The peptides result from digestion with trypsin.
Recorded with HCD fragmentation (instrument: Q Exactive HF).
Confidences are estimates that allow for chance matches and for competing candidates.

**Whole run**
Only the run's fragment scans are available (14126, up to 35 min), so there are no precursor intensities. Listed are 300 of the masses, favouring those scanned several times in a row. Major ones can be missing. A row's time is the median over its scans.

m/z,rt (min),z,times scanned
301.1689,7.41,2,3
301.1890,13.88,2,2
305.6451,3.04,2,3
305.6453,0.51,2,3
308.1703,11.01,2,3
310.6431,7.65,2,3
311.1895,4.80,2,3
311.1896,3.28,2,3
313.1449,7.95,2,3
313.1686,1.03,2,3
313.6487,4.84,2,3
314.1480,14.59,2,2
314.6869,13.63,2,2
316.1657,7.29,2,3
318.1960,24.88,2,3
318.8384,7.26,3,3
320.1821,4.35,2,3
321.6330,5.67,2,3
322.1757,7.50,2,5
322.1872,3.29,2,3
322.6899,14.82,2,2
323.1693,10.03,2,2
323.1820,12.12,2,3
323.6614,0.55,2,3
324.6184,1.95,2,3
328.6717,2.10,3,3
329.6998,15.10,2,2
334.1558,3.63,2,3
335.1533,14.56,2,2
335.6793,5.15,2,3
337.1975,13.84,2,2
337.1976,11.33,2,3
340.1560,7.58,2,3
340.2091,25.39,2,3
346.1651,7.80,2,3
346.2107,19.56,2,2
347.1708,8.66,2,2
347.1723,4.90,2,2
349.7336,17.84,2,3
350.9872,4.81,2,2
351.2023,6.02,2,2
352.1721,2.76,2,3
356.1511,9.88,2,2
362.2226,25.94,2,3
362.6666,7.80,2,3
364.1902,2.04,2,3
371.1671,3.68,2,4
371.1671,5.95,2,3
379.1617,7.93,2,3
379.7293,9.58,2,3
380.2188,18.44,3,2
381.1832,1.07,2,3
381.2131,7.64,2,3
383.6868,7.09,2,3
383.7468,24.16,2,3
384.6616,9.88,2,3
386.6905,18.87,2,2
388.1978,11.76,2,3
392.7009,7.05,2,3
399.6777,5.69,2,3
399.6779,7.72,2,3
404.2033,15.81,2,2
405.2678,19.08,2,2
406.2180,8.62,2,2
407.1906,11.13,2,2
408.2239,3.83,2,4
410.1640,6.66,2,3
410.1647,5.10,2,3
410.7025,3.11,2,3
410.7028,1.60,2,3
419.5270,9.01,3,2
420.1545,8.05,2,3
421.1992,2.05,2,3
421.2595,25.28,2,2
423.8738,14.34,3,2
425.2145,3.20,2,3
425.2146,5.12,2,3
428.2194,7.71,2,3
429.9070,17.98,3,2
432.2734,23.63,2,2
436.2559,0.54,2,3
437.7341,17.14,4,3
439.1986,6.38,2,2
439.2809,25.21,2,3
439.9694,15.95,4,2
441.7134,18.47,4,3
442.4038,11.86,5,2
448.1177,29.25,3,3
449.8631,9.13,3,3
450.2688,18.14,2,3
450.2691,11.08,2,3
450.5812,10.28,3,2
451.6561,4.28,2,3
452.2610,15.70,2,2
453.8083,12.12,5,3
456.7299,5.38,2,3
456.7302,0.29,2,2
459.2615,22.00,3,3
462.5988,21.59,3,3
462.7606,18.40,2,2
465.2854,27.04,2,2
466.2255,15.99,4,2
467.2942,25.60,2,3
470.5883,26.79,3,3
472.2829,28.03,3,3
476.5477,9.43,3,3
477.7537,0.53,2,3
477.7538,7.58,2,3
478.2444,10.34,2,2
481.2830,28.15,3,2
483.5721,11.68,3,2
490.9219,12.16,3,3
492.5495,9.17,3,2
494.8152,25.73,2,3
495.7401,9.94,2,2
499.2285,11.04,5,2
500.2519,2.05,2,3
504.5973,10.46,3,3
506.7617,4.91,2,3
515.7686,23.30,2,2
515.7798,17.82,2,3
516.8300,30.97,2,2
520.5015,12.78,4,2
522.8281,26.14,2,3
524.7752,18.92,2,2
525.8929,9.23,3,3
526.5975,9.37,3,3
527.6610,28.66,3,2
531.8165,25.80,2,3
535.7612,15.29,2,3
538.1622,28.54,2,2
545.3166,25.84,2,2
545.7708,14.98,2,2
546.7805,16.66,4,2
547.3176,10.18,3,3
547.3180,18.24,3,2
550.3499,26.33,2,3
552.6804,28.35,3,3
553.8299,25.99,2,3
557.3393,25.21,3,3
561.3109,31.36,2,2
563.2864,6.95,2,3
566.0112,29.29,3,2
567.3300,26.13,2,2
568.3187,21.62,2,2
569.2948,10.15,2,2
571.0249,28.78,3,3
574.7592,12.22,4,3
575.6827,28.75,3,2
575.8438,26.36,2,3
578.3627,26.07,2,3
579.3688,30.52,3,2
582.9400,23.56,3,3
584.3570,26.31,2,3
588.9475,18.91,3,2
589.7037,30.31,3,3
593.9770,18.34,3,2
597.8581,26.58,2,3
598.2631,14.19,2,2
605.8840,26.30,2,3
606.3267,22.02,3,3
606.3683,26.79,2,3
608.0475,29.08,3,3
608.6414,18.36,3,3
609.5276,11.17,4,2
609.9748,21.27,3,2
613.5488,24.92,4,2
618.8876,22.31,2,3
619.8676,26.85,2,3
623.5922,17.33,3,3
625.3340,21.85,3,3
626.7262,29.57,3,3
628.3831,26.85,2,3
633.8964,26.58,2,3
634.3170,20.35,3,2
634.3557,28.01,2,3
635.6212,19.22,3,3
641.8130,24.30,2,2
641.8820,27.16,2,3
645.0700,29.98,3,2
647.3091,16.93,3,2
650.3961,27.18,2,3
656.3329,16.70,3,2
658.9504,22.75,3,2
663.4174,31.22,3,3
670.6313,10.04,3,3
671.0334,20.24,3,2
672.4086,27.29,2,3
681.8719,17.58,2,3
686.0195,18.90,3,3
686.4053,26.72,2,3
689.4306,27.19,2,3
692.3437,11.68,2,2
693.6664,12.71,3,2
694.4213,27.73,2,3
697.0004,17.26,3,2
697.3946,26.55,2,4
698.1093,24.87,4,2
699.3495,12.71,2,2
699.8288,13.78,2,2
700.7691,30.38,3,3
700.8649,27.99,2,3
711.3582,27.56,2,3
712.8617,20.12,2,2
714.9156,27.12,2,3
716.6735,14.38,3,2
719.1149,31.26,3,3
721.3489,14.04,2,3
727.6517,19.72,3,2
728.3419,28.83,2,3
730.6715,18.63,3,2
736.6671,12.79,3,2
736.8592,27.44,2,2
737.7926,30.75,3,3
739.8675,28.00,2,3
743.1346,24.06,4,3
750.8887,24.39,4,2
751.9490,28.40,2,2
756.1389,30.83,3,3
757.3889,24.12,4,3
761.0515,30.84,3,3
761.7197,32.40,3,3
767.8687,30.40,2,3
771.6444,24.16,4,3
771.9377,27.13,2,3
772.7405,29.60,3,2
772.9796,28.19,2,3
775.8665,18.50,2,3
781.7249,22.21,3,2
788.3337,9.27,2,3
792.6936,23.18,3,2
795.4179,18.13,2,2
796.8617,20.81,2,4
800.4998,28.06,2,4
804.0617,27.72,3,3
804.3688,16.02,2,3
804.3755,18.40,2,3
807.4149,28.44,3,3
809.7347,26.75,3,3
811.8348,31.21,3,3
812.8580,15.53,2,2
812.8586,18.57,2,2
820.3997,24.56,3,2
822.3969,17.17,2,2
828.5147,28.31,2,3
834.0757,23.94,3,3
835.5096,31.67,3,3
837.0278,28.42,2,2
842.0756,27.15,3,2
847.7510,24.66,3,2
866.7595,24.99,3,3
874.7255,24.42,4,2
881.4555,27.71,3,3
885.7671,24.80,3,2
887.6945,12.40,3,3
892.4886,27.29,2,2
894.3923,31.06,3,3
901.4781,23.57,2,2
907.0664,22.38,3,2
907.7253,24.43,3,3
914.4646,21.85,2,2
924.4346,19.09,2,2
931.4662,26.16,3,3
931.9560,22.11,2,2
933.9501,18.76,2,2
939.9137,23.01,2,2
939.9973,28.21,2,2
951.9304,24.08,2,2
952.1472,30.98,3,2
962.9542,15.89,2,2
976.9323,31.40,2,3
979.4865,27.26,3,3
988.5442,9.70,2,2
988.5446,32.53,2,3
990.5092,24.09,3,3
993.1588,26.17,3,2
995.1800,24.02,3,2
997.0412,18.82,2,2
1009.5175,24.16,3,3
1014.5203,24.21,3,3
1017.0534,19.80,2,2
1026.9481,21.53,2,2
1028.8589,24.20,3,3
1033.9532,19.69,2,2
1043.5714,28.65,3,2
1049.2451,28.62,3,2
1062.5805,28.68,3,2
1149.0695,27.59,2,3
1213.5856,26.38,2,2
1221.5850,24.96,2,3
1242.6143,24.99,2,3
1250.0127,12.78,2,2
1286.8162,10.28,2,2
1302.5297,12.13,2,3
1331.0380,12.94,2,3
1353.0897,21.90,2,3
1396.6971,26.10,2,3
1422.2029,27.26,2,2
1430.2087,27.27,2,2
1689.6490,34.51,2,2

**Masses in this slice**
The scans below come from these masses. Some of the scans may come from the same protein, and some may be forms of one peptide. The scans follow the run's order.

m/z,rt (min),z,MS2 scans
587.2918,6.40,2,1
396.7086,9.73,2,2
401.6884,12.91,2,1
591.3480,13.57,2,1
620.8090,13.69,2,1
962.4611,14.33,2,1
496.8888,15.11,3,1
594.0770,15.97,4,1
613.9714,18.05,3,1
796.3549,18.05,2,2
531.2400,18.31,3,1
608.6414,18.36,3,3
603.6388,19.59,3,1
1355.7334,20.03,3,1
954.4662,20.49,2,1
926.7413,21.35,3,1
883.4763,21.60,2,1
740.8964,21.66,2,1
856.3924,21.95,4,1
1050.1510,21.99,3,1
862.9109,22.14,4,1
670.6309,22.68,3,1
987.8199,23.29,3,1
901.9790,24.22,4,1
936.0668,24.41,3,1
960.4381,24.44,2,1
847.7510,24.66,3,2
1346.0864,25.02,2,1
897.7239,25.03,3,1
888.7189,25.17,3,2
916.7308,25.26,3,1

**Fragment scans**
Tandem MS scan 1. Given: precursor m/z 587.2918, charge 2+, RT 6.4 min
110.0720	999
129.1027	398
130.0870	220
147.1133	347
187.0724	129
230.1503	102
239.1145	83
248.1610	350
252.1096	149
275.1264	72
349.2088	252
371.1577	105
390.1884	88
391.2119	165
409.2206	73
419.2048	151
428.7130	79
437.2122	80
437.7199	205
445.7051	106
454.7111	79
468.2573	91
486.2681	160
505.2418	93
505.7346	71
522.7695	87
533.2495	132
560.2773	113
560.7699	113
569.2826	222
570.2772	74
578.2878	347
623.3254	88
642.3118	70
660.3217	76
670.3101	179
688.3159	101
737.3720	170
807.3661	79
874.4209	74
Best match: EGLHNHHTTK
Estimated probability: 99%
Annotated peaks: 110.07 [imm. H], 129.10 [y1-H2O+], 130.09 [y1-NH3+], 147.11 [y1+], 187.07 [b2+], 230.15 [y2-H2O+], 239.11 [HT internal], 248.16 [y2+], 252.11 [HN internal], 275.13 [HH internal], 349.21 [y3+], 409.22 [a4+], 419.20 [b4-H2O+], 428.71 [y7-H2O++], 437.21 [b4+], 437.72 [y7++], 454.71 [b8-H2O++], 468.26 [y4-H2O+], 486.27 [y4+], 505.24 [b9-H2O++], 505.73 [b9-NH3++], 522.77 [y9++], 533.25 [b5-H2O+], 578.29 [parent-H2O++], 623.33 [y5+], 660.32 [a6+], 670.31 [b6-H2O+], 688.32 [b6+], 737.37 [y6+], 807.37 [b7-H2O+], 874.42 [y7+]

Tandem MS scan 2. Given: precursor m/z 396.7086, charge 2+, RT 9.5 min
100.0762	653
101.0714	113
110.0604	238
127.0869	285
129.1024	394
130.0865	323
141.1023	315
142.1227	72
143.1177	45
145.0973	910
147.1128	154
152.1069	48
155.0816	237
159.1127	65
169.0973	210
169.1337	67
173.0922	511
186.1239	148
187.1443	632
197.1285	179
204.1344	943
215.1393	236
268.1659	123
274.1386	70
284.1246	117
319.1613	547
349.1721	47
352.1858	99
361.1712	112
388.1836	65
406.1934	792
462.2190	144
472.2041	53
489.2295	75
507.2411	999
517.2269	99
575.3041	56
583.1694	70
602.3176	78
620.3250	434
Best match: ATLTSD[+57.0215]K
Estimated probability: 75%
Annotated peaks: 129.10 [y1-H2O+], 130.09 [y1-NH3+], 145.10 [a2+], 147.11 [y1+], 155.08 [b2-H2O+], 173.09 [b2+], 187.14 [TL-CO internal], 197.13 [TL-H2O internal], 215.14 [TL internal], 268.17 [b3-H2O+], 319.16 [y2+], 352.19 [y6-H2O++], 388.18 [y3-H2O+], 406.19 [y3+], 489.23 [y4-H2O+], 507.24 [y4+], 602.32 [y5-H2O+], 620.33 [y5+]

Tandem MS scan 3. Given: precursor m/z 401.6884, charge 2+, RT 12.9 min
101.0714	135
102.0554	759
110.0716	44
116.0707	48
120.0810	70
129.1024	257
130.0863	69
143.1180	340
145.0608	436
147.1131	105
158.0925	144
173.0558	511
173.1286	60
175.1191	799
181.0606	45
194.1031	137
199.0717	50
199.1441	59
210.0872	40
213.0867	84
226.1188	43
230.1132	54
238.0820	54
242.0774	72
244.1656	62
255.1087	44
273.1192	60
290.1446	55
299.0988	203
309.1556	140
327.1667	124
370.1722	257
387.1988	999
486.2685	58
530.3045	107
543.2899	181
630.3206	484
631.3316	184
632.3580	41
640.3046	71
Best match: [+43.0058]-ESGVPDR
Estimated probability: 90%
Annotated peaks: 102.06 [imm. E], 145.06 [a1+], 158.09 [y1-NH3+], 173.06 [b1+], 175.12 [y1+], 213.09 [PD internal], 242.08 [b2-H2O+], 273.12 [y2-NH3+], 290.14 [y2+], 299.10 [b3-H2O+], 370.17 [y3-NH3+], 387.20 [y3+], 486.27 [y4+], 543.29 [y5+], 630.32 [y6+]

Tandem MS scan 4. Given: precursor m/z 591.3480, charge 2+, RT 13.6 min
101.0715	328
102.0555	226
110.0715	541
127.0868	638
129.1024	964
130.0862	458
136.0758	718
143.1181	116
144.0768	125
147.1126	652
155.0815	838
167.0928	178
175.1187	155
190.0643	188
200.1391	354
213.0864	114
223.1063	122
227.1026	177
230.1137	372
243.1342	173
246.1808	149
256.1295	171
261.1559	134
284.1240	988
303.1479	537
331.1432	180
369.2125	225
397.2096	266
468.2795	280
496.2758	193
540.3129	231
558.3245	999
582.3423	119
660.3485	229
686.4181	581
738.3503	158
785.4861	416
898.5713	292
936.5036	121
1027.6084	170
Best match: GPELVKPGASVK
Estimated probability: 99%
Annotated peaks: 102.06 [imm. E], 127.09 [a2+], 129.10 [y1-H2O+], 130.09 [y1-NH3+], 147.11 [y1+], 155.08 [b2+], 227.10 [PE internal], 243.13 [EL internal], 246.18 [y2+], 256.13 [a3+], 284.12 [b3+], 369.21 [a4+], 397.21 [b4+], 468.28 [a5+], 496.28 [b5+], 540.31 [y6-H2O+], 558.32 [y6+], 582.34 [parent-H2O++], 686.42 [y7+], 785.49 [y8+], 898.57 [y9+], 1027.61 [y10+]

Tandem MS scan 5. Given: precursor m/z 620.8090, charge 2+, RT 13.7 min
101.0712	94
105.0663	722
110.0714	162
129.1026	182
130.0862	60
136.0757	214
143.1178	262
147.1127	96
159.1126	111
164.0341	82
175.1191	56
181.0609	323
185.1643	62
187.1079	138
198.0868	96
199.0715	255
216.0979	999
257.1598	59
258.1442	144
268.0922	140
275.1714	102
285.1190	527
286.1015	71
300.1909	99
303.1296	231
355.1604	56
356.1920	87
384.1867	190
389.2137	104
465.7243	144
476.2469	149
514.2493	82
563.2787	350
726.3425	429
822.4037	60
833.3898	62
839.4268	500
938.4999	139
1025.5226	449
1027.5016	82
Best match: SQSVLYSSNQK
Estimated probability: 99%
Annotated peaks: 101.07 [imm. Q], 129.10 [y1-H2O+], 130.09 [y1-NH3+], 136.08 [imm. Y], 147.11 [y1+], 159.11 [SV-CO internal], 187.11 [SV internal], 198.09 [b2-H2O+], 199.07 [b2-NH3+], 216.10 [b2+], 257.16 [y2-H2O+], 258.14 [y2-NH3+], 275.17 [y2+], 285.12 [b3-H2O+], 286.10 [b3-NH3+], 300.19 [SVL internal], 303.13 [b3+], 355.16 [y6-NH3++], 384.19 [b4-H2O+], 389.21 [y3+], 476.25 [y4+], 563.28 [y5+], 726.34 [y6+], 822.40 [y7-NH3+], 839.43 [y7+], 938.50 [y8+], 1025.52 [y9+]

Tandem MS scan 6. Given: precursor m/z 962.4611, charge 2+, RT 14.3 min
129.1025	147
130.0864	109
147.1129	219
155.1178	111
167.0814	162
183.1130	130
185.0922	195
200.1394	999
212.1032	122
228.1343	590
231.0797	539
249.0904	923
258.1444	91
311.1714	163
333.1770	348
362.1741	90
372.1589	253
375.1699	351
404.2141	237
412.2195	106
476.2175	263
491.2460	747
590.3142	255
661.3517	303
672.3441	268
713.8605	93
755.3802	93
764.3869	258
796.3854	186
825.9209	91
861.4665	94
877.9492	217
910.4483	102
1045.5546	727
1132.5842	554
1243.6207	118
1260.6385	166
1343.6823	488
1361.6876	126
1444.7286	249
Best match: GNIMM[+15.9949]TQSPSSLAVSAGEK
Estimated probability: 60%
Competing matches: GNIM[+15.9949]MTQSPSSLAVSAGEK [40%]
Annotated peaks, assuming the first: 129.10 [y1-H2O+], 130.09 [y1-NH3+], 147.11 [y1+], 167.08 [SP-H2O internal], 185.09 [SP internal], 200.14 [NI-CO internal], 228.13 [NI internal], 231.08 [M[+15.9949]T-H2O internal], 249.09 [M[+15.9949]T internal], 258.14 [y2-H2O+], 333.18 [y3+], 404.21 [y4+], 491.25 [y5+], 590.31 [y6+], 661.35 [y7+], 672.34 [y14-H2O++], 861.47 [y9+], 1045.55 [y11+], 1132.58 [y12+], 1243.62 [y13-NH3+], 1260.64 [y13+], 1343.68 [y14-H2O+], 1361.69 [y14+], 1444.73 [y15-CH4SO+]

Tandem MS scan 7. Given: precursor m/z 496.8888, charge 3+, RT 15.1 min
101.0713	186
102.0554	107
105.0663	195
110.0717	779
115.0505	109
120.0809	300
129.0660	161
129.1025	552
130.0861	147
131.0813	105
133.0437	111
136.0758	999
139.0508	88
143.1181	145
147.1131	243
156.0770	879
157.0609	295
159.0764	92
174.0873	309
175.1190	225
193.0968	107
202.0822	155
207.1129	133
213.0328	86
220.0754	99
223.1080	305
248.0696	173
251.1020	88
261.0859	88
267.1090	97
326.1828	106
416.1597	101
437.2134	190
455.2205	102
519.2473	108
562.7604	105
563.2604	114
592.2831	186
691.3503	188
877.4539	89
Best match: NSYSC[+57.0215]SVVHEGLH
Estimated probability: 99%
Annotated peaks: 102.06 [imm. E], 110.07 [imm. H], 133.04 [imm. C(cam)], 136.08 [imm. Y], 156.08 [y1+], 174.09 [a2+], 202.08 [b2+], 220.08 [SC[+57.0215]-CO internal], 223.11 [SY-CO internal], 248.07 [SC[+57.0215] internal], 251.10 [SY internal], 267.11 [HE internal], 326.18 [y3+], 437.21 [y4-H2O+], 455.22 [y4+], 519.25 [y9++], 562.76 [y10++], 563.26 [y10++ M+1], 592.28 [y5+], 691.35 [y6+], 877.45 [y8+]

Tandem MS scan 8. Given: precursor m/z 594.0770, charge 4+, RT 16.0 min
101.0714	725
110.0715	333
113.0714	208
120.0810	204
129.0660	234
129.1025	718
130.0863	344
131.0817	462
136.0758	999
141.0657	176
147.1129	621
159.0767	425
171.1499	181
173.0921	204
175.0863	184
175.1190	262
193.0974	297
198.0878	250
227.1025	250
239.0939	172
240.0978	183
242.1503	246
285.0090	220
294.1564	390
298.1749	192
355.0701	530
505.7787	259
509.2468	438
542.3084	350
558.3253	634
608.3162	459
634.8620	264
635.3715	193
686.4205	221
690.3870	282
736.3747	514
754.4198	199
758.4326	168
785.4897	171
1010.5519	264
Compared with scan 4, this peptide measures about 1191.60 Da heavier. The peaks in common include that scan's y1+, y6+, y7+ and y8+.
Best match: GVHSQVQLQQSGPELVKPGASVK
Estimated probability: 90%
Annotated peaks: 101.07 [imm. Q], 110.07 [imm. H], 129.07 [GA internal], 129.10 [a2+], 130.09 [y1-NH3+], 131.08 [AS-CO internal], 141.07 [AS-H2O internal], 147.11 [y1+], 159.08 [AS internal], 227.10 [PE internal], 242.15 [QL internal], 294.16 [b3+], 509.25 [b5+], 558.33 [y6+], 608.32 [b6+], 634.86 [y13++], 686.42 [y7+], 690.39 [y14-NH3++], 736.37 [b7+], 785.49 [y8+]

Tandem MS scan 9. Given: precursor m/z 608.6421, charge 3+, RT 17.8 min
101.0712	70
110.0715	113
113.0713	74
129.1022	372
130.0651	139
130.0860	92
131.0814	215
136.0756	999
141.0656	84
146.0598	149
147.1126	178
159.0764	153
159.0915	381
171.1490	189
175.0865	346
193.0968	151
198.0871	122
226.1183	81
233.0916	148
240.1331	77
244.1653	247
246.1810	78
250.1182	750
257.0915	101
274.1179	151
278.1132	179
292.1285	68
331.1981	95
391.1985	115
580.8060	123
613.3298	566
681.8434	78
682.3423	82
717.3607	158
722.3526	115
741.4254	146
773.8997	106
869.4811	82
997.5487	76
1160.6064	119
Best match: NYLAW[+15.9949]YQQKPGQSPK
Estimated probability: 90%
Annotated peaks: 101.07 [imm. Q], 129.10 [y1-H2O+], 130.09 [y1-NH3+], 136.08 [imm. Y], 147.11 [y1+], 159.09 [imm. W], 244.17 [y2+], 250.12 [a2+], 274.12 [AW[+15.9949] internal], 278.11 [b2+], 292.13 [YQ internal], 331.20 [y3+], 391.20 [b3+], 580.81 [y10++], 613.33 [y6+], 681.84 [y11++], 682.34 [y11++ M+1], 717.36 [y12++], 741.43 [y7+], 773.90 [y13++], 869.48 [y8+], 997.55 [y9+], 1160.61 [y10+]

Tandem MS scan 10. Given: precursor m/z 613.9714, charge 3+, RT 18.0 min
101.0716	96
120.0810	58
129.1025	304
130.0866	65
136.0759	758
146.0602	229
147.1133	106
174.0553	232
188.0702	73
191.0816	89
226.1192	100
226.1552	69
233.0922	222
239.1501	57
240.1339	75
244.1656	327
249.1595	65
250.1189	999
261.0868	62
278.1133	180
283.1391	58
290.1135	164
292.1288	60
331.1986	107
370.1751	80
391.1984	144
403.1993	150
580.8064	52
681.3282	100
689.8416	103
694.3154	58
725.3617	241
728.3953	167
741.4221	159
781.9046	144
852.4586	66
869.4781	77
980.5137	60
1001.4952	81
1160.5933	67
Compared with scan 9, the neutral mass is about 15.99 Da heavier. The peaks in common include that scan's b3+, y1+, y2+, y3+, y7+, y8+, y10+ and y10++. Moved by the same mass, divided by the ion's charge: that scan's y11++ to 689.84, y12++ to 725.36, y13++ to 781.90.
Best match: NYLAW[+31.9898]YQQKPGQSPK
Estimated probability: 90%
Annotated peaks: 101.07 [imm. Q], 129.10 [y1-H2O+], 130.09 [y1-NH3+], 136.08 [imm. Y], 147.11 [y1+], 226.16 [y2-H2O+], 244.17 [y2+], 250.12 [a2+], 261.09 [b2-NH3+], 278.11 [b2+], 283.14 [PGQ internal], 290.11 [AW[+31.9898] internal], 292.13 [YQ internal], 331.20 [y3+], 370.18 [PGQS internal], 391.20 [b3+], 403.20 [LAW[+31.9898] internal], 580.81 [y10++], 681.33 [y11-NH3++], 689.84 [y11++], 725.36 [y12++], 741.42 [y7+], 781.90 [y13++], 852.46 [y8-NH3+], 869.48 [y8+], 980.51 [y9-NH3+], 1160.59 [y10+]

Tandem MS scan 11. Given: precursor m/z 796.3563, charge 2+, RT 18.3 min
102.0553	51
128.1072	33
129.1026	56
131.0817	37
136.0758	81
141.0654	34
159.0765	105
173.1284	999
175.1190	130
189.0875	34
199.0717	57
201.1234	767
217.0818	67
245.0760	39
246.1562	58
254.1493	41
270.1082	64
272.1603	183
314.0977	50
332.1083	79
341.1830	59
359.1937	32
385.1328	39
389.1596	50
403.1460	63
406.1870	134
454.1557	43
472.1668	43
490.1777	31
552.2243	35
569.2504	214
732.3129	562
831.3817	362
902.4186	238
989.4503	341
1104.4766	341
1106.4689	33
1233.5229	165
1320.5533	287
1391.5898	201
Best match: SLASEDSAVYYC[+57.0215]AR
Estimated probability: 99%
Annotated peaks: 102.06 [imm. E], 131.08 [AS-CO internal], 136.08 [imm. Y], 141.07 [AS-H2O internal], 159.08 [AS internal], 173.13 [a2+], 175.12 [y1+], 189.09 [SE-CO internal], 199.07 [SE-H2O internal], 201.12 [b2+], 217.08 [SE internal], 245.08 [ED internal], 246.16 [y2+], 254.15 [b3-H2O+], 272.16 [b3+], 314.10 [SED-H2O internal], 332.11 [SED internal], 341.18 [b4-H2O+], 359.19 [b4+], 389.16 [y3-NH3+], 403.15 [ASED internal], 406.19 [y3+], 552.22 [y4-NH3+], 569.25 [y4+], 732.31 [y5+], 831.38 [y6+], 902.42 [y7+], 989.45 [y8+], 1104.48 [y9+], 1233.52 [y10+], 1320.55 [y11+], 1391.59 [y12+]

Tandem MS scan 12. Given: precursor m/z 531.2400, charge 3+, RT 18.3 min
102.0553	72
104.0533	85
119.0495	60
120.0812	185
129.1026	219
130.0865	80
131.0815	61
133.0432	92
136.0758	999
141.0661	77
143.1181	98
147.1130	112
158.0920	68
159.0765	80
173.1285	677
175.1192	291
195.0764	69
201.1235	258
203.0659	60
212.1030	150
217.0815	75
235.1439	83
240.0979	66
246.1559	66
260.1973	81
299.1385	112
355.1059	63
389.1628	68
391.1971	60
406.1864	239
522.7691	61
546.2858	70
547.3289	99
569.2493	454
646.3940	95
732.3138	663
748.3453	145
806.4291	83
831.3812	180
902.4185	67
Same neutral mass as scan 11, at another charge and at about the same time. Recurring here: that scan's b2+, y1+, y2+, y3+, y4+, y5+, y6+ and y7+.
Best match: SLASEDSAVYYC[+57.0215]AR
Estimated probability: 99%
Annotated peaks: 102.06 [imm. E], 131.08 [AS-CO internal], 133.04 [imm. C(cam)], 136.08 [imm. Y], 141.07 [AS-H2O internal], 158.09 [y1-NH3+], 159.08 [AS internal], 173.13 [a2+], 175.12 [y1+], 201.12 [b2+], 203.07 [DS internal], 217.08 [SE internal], 246.16 [y2+], 389.16 [y3-NH3+], 406.19 [y3+], 569.25 [y4+], 732.31 [y5+], 831.38 [y6+], 902.42 [y7+]

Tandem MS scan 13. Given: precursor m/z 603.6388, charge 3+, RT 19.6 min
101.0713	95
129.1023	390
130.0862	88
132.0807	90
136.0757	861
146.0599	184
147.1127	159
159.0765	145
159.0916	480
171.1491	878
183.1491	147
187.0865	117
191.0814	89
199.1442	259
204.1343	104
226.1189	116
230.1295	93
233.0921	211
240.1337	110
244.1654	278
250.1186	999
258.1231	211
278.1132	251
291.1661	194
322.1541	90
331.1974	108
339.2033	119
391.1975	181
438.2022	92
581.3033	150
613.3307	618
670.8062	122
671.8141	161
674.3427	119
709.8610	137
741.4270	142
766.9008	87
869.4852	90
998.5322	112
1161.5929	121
Against scan 9, the neutral mass is about 15.01 Da lighter. Shared peaks include scan 9's b2+, b3+, y1+, y2+, y3+, y6+, y7+ and y8+. Shifted by that mass, divided by the ion's charge: that scan's y11++ to 674.34, y12++ to 709.86.
Best match: NYLAWYQ[+0.9840]QKPGQSPK
Estimated probability: 95%
Annotated peaks: 101.07 [imm. Q], 129.10 [y1-H2O+], 130.09 [y1-NH3+], 136.08 [imm. Y], 147.11 [y1+], 159.09 [imm. W], 230.13 [y4++], 244.17 [y2+], 250.12 [a2+], 258.12 [AW internal], 278.11 [b2+], 331.20 [y3+], 391.20 [b3+], 581.30 [y10++], 613.33 [y6+], 674.34 [y11++], 709.86 [y12++], 741.43 [y7+], 869.49 [y8+], 998.53 [y9+], 1161.59 [y10+]

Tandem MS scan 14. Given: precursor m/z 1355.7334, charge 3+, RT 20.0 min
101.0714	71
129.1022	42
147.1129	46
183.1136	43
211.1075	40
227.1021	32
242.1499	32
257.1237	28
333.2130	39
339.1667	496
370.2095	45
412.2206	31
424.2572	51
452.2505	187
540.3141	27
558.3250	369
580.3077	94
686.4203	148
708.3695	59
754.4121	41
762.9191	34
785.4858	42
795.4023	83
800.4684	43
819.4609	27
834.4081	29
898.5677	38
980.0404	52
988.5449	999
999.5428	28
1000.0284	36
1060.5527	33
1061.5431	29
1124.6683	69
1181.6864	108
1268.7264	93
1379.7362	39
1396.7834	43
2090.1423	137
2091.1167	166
Best match: KC[+57.0215]SWVIFFLM[+15.9949]AVVIGVNSEVQLQQSGAELVRPGASVK with an M+2 precursor
Estimated probability: 40%
Competing matches: KFSWVIFFLMAVVTGVNSEVQLQQSVAELVRPGASVK with an M+1 precursor [10%]
Annotated peaks, assuming the first: 101.07 [imm. Q], 129.10 [y1-H2O+], 147.11 [y1+], 333.21 [y3+], 540.31 [y6-H2O+], 558.33 [y6+]

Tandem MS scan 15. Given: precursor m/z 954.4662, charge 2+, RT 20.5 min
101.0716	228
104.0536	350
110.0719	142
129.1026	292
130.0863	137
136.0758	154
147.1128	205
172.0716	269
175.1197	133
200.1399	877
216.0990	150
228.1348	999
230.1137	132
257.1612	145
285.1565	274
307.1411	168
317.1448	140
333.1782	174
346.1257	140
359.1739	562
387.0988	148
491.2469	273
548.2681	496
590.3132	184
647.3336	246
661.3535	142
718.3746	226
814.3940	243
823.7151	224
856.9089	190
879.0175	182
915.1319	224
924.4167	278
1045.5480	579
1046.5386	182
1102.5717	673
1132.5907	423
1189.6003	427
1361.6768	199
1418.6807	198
Best match: GNIMMTQSPSSLAVSAGEK
Estimated probability: 99%
Annotated peaks: 101.07 [imm. Q], 104.05 [imm. M], 129.10 [y1-H2O+], 130.09 [y1-NH3+], 147.11 [y1+], 172.07 [b2+], 216.10 [SAG internal], 257.16 [a3+], 285.16 [b3+], 317.14 [TQS internal], 333.18 [y3+], 359.17 [NIM internal], 491.25 [y5+], 590.31 [y6+], 661.35 [y7+], 1045.55 [y11+], 1132.59 [y12+], 1361.68 [y14+]

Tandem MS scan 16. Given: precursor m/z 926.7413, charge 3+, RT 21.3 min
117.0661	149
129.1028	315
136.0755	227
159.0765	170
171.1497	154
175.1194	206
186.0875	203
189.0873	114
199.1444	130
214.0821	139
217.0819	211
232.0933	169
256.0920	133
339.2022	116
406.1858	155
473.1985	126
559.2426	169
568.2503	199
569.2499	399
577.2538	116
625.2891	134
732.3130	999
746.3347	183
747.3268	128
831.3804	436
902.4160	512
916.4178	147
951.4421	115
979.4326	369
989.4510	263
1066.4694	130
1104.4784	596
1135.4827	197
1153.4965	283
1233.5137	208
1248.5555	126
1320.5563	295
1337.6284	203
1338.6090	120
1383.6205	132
Best match: TSSSTAYMQLSSLTSEDSAVYYC[+57.0215]AR
Estimated probability: 90%
Annotated peaks: 136.08 [imm. Y], 159.08 [SA internal], 175.12 [y1+], 189.09 [b2+], 217.08 [SE internal], 406.19 [y3+], 569.25 [y4+], 732.31 [y5+], 831.38 [y6+], 902.42 [y7+], 989.45 [y8+], 1104.48 [y9+], 1233.51 [y10+], 1320.56 [y11+]

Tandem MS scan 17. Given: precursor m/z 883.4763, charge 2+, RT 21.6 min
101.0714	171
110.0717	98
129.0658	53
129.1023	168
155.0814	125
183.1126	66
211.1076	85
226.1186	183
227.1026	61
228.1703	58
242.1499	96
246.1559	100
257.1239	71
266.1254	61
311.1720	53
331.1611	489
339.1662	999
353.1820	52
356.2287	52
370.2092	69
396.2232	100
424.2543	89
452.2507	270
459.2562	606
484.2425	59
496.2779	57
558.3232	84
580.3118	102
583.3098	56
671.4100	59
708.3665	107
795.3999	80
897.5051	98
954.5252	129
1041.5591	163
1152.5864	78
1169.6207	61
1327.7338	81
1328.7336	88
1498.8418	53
Best match: QVQLQQSGPELVKPGAS
Estimated probability: 99%
Annotated peaks: 101.07 [a1+], 129.07 [GA internal], 155.08 [GP internal], 211.11 [b2-NH3+], 226.12 [PGA internal], 227.10 [PE internal], 228.17 [VK internal], 242.15 [QL internal], 257.12 [QQ internal], 331.16 [y4+], 339.17 [b3-NH3+], 370.21 [QLQ internal], 452.25 [b4-NH3+], 459.26 [y5+], 558.32 [y6+], 580.31 [b5-NH3+], 671.41 [y7+], 708.37 [b6-NH3+], 795.40 [b7-NH3+], 897.51 [y9+], 954.53 [y10+], 1041.56 [y11+], 1152.59 [y12-NH3+], 1169.62 [y12+]

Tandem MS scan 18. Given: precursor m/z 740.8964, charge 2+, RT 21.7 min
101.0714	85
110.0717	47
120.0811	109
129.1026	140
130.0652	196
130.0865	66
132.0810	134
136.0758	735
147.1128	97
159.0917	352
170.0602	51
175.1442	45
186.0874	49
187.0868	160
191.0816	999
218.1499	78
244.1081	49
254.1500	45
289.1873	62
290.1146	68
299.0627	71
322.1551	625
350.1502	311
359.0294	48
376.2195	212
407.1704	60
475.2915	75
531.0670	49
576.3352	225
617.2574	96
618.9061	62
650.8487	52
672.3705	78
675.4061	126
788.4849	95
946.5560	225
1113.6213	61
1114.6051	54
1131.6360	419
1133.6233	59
Best match: YWGQGTLVTVSAAK
Estimated probability: 99%
Annotated peaks: 101.07 [imm. Q], 129.10 [y1-H2O+], 130.09 [y1-NH3+], 136.08 [imm. Y], 147.11 [y1+], 159.09 [imm. W], 186.09 [GQ internal], 218.15 [y2+], 244.11 [WG internal], 289.19 [y3+], 322.16 [a2+], 350.15 [b2+], 376.22 [y4+], 407.17 [b3+], 475.29 [y5+], 576.34 [y6+], 650.85 [y13-NH3++], 675.41 [y7+], 788.48 [y8+], 946.56 [y10+], 1113.62 [y12-H2O+], 1114.61 [y12-NH3+], 1131.64 [y12+]

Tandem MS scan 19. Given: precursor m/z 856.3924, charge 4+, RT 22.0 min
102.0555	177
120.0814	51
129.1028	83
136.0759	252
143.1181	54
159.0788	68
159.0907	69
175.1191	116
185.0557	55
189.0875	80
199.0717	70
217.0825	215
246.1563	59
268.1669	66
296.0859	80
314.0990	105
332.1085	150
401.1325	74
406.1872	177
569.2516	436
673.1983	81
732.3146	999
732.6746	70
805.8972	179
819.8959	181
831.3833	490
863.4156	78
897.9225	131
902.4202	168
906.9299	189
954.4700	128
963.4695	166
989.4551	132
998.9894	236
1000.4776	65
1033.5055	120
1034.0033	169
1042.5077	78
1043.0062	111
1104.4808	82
Best match: ATLTVDTSSSTAYM[+15.9949]ELNSLTSEDSAVYYC[+57.0215]AR
Estimated probability: 85%
Annotated peaks: 102.06 [imm. E], 136.08 [imm. Y], 175.12 [y1+], 189.09 [TS internal], 199.07 [DT-H2O internal], 217.08 [DT internal], 246.16 [y2+], 268.17 [b3-H2O+], 314.10 [SED-H2O internal], 332.11 [SED internal], 406.19 [y3+], 569.25 [y4+], 732.31 [y5+], 831.38 [y6+], 902.42 [y7+], 963.47 [b10+], 989.46 [y8+], 1104.48 [y9+]

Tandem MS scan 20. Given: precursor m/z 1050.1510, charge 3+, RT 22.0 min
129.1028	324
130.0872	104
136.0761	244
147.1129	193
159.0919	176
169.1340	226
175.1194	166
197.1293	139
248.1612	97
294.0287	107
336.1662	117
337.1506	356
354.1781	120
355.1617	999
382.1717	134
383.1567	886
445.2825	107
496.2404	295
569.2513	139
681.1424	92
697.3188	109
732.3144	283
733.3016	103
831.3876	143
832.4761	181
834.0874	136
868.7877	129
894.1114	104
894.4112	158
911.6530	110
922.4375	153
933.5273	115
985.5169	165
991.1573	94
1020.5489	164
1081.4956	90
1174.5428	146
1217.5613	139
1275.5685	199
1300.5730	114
Best match: TVDKSSSTAYMELNSLTSEDSAVYYC[+57.0215]AR
Estimated probability: 60%
Annotated peaks: 136.08 [imm. Y], 175.12 [y1+], 569.25 [y4+], 732.31 [y5+], 831.39 [y6+], 1300.57 [b12+]

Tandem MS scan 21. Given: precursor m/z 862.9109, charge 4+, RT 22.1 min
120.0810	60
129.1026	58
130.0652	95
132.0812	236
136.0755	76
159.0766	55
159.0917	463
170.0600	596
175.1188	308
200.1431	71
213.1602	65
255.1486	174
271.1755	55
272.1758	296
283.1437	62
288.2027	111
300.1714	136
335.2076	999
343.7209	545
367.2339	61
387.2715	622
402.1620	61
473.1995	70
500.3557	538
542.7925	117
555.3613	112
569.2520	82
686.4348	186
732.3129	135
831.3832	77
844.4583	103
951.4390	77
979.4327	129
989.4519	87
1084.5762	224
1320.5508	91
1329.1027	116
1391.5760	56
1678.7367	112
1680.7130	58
Best match: ATLTVDKSSSTAYM[+15.9949]QLNSLTSEDSAVYYC[+57.0215]AR
Estimated probability: 25%
Competing matches: ATLTADKSSSTAYMELRSLTSEDSAVYYC[+57.0215]AR with an M+1 precursor [20%]; ATLTVDKSSSTAYMQ[+0.9840]LKSLTSEDSAVYYC[+57.0215]AR with an M+1 precursor [10%]
Annotated peaks, assuming the first: 136.08 [imm. Y], 175.12 [y1+], 569.25 [y4+], 732.31 [y5+], 831.38 [y6+], 989.45 [y8+], 1320.55 [y11+]

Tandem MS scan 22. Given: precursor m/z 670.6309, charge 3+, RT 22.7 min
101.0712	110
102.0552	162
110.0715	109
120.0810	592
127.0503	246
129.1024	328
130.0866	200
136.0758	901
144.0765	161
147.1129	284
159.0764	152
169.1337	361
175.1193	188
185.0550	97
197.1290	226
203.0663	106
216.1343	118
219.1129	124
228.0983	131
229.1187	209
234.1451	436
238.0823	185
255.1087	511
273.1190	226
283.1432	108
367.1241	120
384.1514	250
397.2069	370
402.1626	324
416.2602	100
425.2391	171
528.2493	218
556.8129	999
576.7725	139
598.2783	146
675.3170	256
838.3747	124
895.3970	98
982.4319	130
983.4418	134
Best match: [+57.0215]-NTEPVLDSDGSYFMYSK
Estimated probability: 70%
Annotated peaks: 102.06 [imm. E], 120.08 [imm. F], 129.10 [y1-H2O+], 130.09 [y1-NH3+], 136.08 [imm. Y], 144.08 [a1+], 147.11 [y1+], 169.13 [PV-CO internal], 185.06 [DS-H2O internal], 197.13 [PV internal], 203.07 [DS internal], 216.13 [y2-H2O+], 229.12 [LD internal], 234.15 [y2+], 255.11 [b2-H2O+], 273.12 [b2+], 384.15 [b3-H2O+], 397.21 [y3+], 402.16 [b3+], 425.24 [PVLD internal], 528.25 [y4+], 598.28 [b5+], 675.32 [y5+], 838.37 [y6+], 982.43 [y8+], 983.44 [y8+ M+1]

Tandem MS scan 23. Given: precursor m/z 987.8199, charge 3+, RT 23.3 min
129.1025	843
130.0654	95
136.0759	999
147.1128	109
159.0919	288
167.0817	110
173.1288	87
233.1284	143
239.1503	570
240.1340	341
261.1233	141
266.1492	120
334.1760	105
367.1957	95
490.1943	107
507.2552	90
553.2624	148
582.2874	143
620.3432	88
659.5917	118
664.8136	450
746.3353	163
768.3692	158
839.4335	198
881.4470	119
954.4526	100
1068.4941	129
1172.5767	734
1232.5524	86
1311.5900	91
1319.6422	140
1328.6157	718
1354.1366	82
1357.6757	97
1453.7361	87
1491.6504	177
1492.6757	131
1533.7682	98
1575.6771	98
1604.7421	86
Best match: QRTGQGLEWIGEIYPRSGNTYYNEK with an M+2 precursor
Estimated probability: 60%
Annotated peaks: 129.10 [y1-H2O+], 136.08 [imm. Y], 147.11 [y1+], 159.09 [imm. W], 553.26 [y4+], 664.81 [y11++], 746.34 [y12++], 1311.59 [y11-NH3+], 1328.62 [y11+], 1604.74 [y13+]

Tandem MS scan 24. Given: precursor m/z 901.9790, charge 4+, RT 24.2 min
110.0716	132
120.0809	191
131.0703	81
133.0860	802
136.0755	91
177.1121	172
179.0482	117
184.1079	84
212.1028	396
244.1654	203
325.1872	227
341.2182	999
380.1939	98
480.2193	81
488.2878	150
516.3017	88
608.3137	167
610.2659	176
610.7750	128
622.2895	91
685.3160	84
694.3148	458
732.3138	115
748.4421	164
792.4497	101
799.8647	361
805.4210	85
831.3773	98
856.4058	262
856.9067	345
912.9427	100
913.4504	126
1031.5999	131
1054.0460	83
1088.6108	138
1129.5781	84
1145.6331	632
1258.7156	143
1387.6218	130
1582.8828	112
Best match: PITQNPC[+57.0215]PPHQRVPPC[+57.0215]AAPDLLGGPSVFIFPPK
Estimated probability: 90%
Annotated peaks: 110.07 [imm. H], 120.08 [imm. F], 212.10 [GGP internal], 244.17 [y2+], 325.19 [LGGP internal], 341.22 [y3+], 488.29 [y4+], 516.30 [y9++], 748.44 [y6+], 792.45 [y15++], 1031.60 [y9+], 1088.61 [y10+], 1145.63 [y11+], 1258.72 [y12+]

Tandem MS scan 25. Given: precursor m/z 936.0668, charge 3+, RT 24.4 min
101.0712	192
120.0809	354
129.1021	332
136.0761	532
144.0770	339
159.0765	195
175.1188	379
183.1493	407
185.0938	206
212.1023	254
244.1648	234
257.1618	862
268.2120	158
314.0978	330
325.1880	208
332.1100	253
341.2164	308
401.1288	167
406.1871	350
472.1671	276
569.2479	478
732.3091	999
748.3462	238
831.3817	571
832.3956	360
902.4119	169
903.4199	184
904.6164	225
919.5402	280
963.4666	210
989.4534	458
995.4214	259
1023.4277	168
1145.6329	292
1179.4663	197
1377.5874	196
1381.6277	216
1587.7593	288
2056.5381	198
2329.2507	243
Against scan 19, this peptide measures about 616.36 Da lighter. Shared peaks include scan 19's y1+, y3+, y4+, y5+, y6+, y7+ and y8+.
Best match: TSSSTAYMELNSLTSEDSAVYYC[+57.0215]AR
Estimated probability: 90%
Annotated peaks: 136.08 [imm. Y], 175.12 [y1+], 314.10 [SED-H2O internal], 332.11 [SED internal], 406.19 [y3+], 569.25 [y4+], 732.31 [y5+], 831.38 [y6+], 902.41 [y7+], 903.42 [y7+ M+1], 989.45 [y8+]

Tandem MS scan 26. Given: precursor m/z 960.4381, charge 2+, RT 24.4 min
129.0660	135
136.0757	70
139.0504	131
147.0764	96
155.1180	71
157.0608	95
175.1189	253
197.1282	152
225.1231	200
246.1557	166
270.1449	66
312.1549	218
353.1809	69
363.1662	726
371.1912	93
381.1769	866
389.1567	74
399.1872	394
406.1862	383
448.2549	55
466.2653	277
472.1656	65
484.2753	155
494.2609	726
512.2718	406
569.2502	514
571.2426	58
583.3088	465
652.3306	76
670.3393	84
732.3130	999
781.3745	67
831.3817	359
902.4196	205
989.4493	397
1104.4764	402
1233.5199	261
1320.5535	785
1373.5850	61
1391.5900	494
Against scan 12, the neutral mass is about 328.16 Da heavier. Shared peaks include scan 12's y1+, y2+, y3+, y4+, y5+, y6+ and y7+.
Best match: QLSSLASEDSAVYYC[+57.0215]AR
Estimated probability: 90%
Annotated peaks: 136.08 [imm. Y], 175.12 [y1+], 225.12 [b2-NH3+], 246.16 [y2+], 312.15 [b3-NH3+], 389.16 [y3-NH3+], 399.19 [b4-NH3+], 406.19 [y3+], 512.27 [b5-NH3+], 569.25 [y4+], 583.31 [b6-NH3+], 670.34 [b7-NH3+], 732.31 [y5+], 831.38 [y6+], 902.42 [y7+], 989.45 [y8+], 1104.48 [y9+], 1233.52 [y10+], 1320.55 [y11+], 1373.59 [y12-H2O+], 1391.59 [y12+]

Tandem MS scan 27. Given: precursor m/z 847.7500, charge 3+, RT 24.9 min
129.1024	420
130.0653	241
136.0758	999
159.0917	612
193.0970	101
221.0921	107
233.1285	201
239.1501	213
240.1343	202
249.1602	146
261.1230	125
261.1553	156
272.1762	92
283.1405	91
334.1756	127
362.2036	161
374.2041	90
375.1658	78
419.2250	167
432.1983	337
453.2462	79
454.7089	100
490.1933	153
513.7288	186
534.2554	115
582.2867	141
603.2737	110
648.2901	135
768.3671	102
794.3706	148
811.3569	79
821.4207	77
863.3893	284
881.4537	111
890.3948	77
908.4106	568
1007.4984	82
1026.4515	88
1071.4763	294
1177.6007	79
Best match: QKPGQGLEWIGYINPYNDGTKY
Estimated probability: 60%
Annotated peaks: 136.08 [imm. Y], 159.09 [imm. W], 193.10 [GY-CO internal], 221.09 [GY internal], 233.13 [PY-CO internal], 239.15 [b2-H2O+], 240.13 [b2-NH3+], 261.12 [PY internal], 283.14 [PGQ internal], 334.18 [IGY internal], 375.17 [NPY internal], 453.25 [PGQGL internal], 490.19 [PYND internal], 582.29 [PGQGLE internal], 821.42 [b8-NH3+], 908.41 [y15-NH3++], 1007.50 [b9-NH3+], 1071.48 [y9+], 1177.60 [b11-NH3+]

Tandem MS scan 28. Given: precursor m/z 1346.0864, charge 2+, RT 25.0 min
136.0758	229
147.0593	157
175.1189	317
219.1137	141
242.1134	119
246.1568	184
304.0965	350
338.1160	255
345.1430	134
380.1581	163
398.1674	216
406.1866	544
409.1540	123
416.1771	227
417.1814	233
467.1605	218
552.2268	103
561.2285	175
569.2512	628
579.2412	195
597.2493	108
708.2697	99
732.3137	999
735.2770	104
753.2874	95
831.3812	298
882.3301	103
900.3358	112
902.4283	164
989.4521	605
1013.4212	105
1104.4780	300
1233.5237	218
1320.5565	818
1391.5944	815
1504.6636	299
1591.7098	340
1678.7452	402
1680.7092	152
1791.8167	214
Best match: SSSTAYM[+15.9949]QLNSLASEDSAVYYC[+57.0215]AR with an M+1 precursor
Estimated probability: 90%
Annotated peaks: 136.08 [imm. Y], 175.12 [y1+], 246.16 [y2+], 345.14 [b4-H2O+], 406.19 [y3+], 416.18 [b5-H2O+], 552.23 [y4-NH3+], 569.25 [y4+], 579.24 [b6-H2O+], 597.25 [b6+], 732.31 [y5+], 831.38 [y6+], 902.43 [y7+], 989.45 [y8+], 1104.48 [y9+], 1233.52 [y10+], 1320.56 [y11+], 1391.59 [y12+], 1504.66 [y13+], 1591.71 [y14+]

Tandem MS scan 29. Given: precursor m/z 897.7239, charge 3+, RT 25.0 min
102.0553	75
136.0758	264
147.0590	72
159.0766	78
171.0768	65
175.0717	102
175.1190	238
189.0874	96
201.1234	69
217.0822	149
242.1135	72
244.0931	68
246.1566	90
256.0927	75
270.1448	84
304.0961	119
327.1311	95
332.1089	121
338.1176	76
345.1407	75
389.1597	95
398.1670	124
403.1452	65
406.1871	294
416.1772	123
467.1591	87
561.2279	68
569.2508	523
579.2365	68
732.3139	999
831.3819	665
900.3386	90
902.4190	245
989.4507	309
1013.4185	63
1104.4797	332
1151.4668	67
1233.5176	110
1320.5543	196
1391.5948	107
Best match: SSSATYM[+15.9949]QLSTPTSEDSAVYYC[+57.0215]AR
Estimated probability: 80%
Competing matches: SSSTAYM[+15.9949]QLNSLASEDSAVYYC[+57.0215]AR with an M+1 precursor [15%]
Annotated peaks, assuming the first: 102.06 [imm. E], 136.08 [imm. Y], 159.08 [SA internal], 171.08 [ST-H2O internal], 175.07 [b2+], 175.12 [y1+], 189.09 [ST internal], 201.12 [LS internal], 217.08 [SE internal], 244.09 [b3-H2O+], 246.16 [y2+], 332.11 [SED internal], 389.16 [y3-NH3+], 403.15 [EDSA internal], 406.19 [y3+], 416.18 [b5-H2O+], 569.25 [y4+], 579.24 [b6-H2O+], 732.31 [y5+], 831.38 [y6+], 902.42 [y7+], 989.45 [y8+], 1104.48 [y9+], 1233.52 [y10+], 1320.55 [y11+]

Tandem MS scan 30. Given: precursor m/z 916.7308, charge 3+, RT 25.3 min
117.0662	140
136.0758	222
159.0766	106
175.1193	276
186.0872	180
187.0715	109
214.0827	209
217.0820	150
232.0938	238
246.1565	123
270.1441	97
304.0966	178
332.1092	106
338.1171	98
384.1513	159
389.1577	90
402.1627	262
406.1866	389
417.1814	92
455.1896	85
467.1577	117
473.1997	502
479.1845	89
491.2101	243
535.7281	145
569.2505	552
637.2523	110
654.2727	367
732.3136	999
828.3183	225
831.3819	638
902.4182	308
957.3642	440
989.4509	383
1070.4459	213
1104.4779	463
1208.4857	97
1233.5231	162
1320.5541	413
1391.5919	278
Best match: [+57.0215]-SSSATYM[+15.9949]QLSTPTSEDSAVYYC[+57.0215]AR
Estimated probability: 65%
Competing matches: [+57.0215]-SSSATYMQLSTP[+15.9949]TSEDSAVYYC[+57.0215]AR [5%]
Annotated peaks, assuming the first: 117.07 [a1+], 136.08 [imm. Y], 159.08 [SA internal], 175.12 [y1+], 214.08 [b2-H2O+], 217.08 [SE internal], 232.09 [b2+], 246.16 [y2+], 332.11 [SED internal], 389.16 [y3-NH3+], 406.19 [y3+], 473.20 [b5-H2O+], 491.21 [b5+], 569.25 [y4+], 654.27 [b6+], 732.31 [y5+], 831.38 [y6+], 902.42 [y7+], 989.45 [y8+], 1104.48 [y9+], 1233.52 [y10+], 1320.55 [y11+]

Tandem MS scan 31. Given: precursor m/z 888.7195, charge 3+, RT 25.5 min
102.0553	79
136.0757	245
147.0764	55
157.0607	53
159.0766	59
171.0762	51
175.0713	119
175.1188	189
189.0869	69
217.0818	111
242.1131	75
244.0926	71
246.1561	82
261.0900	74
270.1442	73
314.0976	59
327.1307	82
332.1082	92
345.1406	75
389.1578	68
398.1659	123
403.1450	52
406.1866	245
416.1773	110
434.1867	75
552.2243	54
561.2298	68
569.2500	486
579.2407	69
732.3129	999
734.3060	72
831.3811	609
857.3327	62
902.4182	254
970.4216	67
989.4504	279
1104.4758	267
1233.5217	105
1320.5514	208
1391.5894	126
Best match: SSSTAYMDLSSLTSEDSAVYYC[+57.0215]AR
Estimated probability: 99%
Annotated peaks: 102.06 [imm. E], 136.08 [imm. Y], 147.08 [a2+], 157.06 [b2-H2O+], 159.08 [SA internal], 171.08 [ST-H2O internal], 175.07 [b2+], 175.12 [y1+], 189.09 [ST internal], 217.08 [SE internal], 244.09 [b3-H2O+], 246.16 [y2+], 314.10 [SED-H2O internal], 332.11 [SED internal], 345.14 [b4-H2O+], 389.16 [y3-NH3+], 403.15 [EDSA internal], 406.19 [y3+], 416.18 [b5-H2O+], 434.19 [b5+], 552.22 [y4-NH3+], 569.25 [y4+], 579.24 [b6-H2O+], 732.31 [y5+], 831.38 [y6+], 902.42 [y7+], 989.45 [y8+], 1104.48 [y9+], 1233.52 [y10+], 1320.55 [y11+]

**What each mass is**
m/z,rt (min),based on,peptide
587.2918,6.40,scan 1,EGLHNHHTTK
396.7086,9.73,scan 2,ATLTSD[+57.0215]K (uncertain)
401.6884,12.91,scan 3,[+43.0058]-ESGVPDR
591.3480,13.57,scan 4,GPELVKPGASVK
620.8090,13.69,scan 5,SQSVLYSSNQK
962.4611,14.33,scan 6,GNIMM[+15.9949]TQSPSSLAVSAGEK (site uncertain)
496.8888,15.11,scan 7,NSYSC[+57.0215]SVVHEGLH
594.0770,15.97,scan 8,GVHSQVQLQQSGPELVKPGASVK
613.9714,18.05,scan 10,NYLAW[+31.9898]YQQKPGQSPK
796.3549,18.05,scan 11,SLASEDSAVYYC[+57.0215]AR
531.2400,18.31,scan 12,SLASEDSAVYYC[+57.0215]AR
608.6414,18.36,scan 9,NYLAW[+15.9949]YQQKPGQSPK
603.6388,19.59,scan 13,NYLAWYQ[+0.9840]QKPGQSPK
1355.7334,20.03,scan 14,KC[+57.0215]SWVIFFLM[+15.9949]AVVIGVNSEVQLQQSGAELVRPGASVK with an M+2 precursor (only a guess)
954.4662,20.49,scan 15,GNIMMTQSPSSLAVSAGEK
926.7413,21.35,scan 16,TSSSTAYMQLSSLTSEDSAVYYC[+57.0215]AR
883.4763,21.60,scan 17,QVQLQQSGPELVKPGAS
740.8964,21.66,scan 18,YWGQGTLVTVSAAK
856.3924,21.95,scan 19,ATLTVDTSSSTAYM[+15.9949]ELNSLTSEDSAVYYC[+57.0215]AR
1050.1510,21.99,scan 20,TVDKSSSTAYMELNSLTSEDSAVYYC[+57.0215]AR (uncertain)
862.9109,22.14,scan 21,ATLTVDKSSSTAYM[+15.9949]QLNSLTSEDSAVYYC[+57.0215]AR (only a guess)
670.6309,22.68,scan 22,[+57.0215]-NTEPVLDSDGSYFMYSK (uncertain)
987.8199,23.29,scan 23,QRTGQGLEWIGEIYPRSGNTYYNEK with an M+2 precursor (uncertain)
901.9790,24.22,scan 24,PITQNPC[+57.0215]PPHQRVPPC[+57.0215]AAPDLLGGPSVFIFPPK
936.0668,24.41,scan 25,TSSSTAYMELNSLTSEDSAVYYC[+57.0215]AR
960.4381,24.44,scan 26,QLSSLASEDSAVYYC[+57.0215]AR
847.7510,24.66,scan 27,QKPGQGLEWIGYINPYNDGTKY (uncertain)
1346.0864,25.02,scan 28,SSSTAYM[+15.9949]QLNSLASEDSAVYYC[+57.0215]AR with an M+1 precursor
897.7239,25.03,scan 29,SSSATYM[+15.9949]QLSTPTSEDSAVYYC[+57.0215]AR (uncertain)
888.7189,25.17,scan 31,SSSTAYMDLSSLTSEDSAVYYC[+57.0215]AR
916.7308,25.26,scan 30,[+57.0215]-SSSATYM[+15.9949]QLSTPTSEDSAVYYC[+57.0215]AR (uncertain)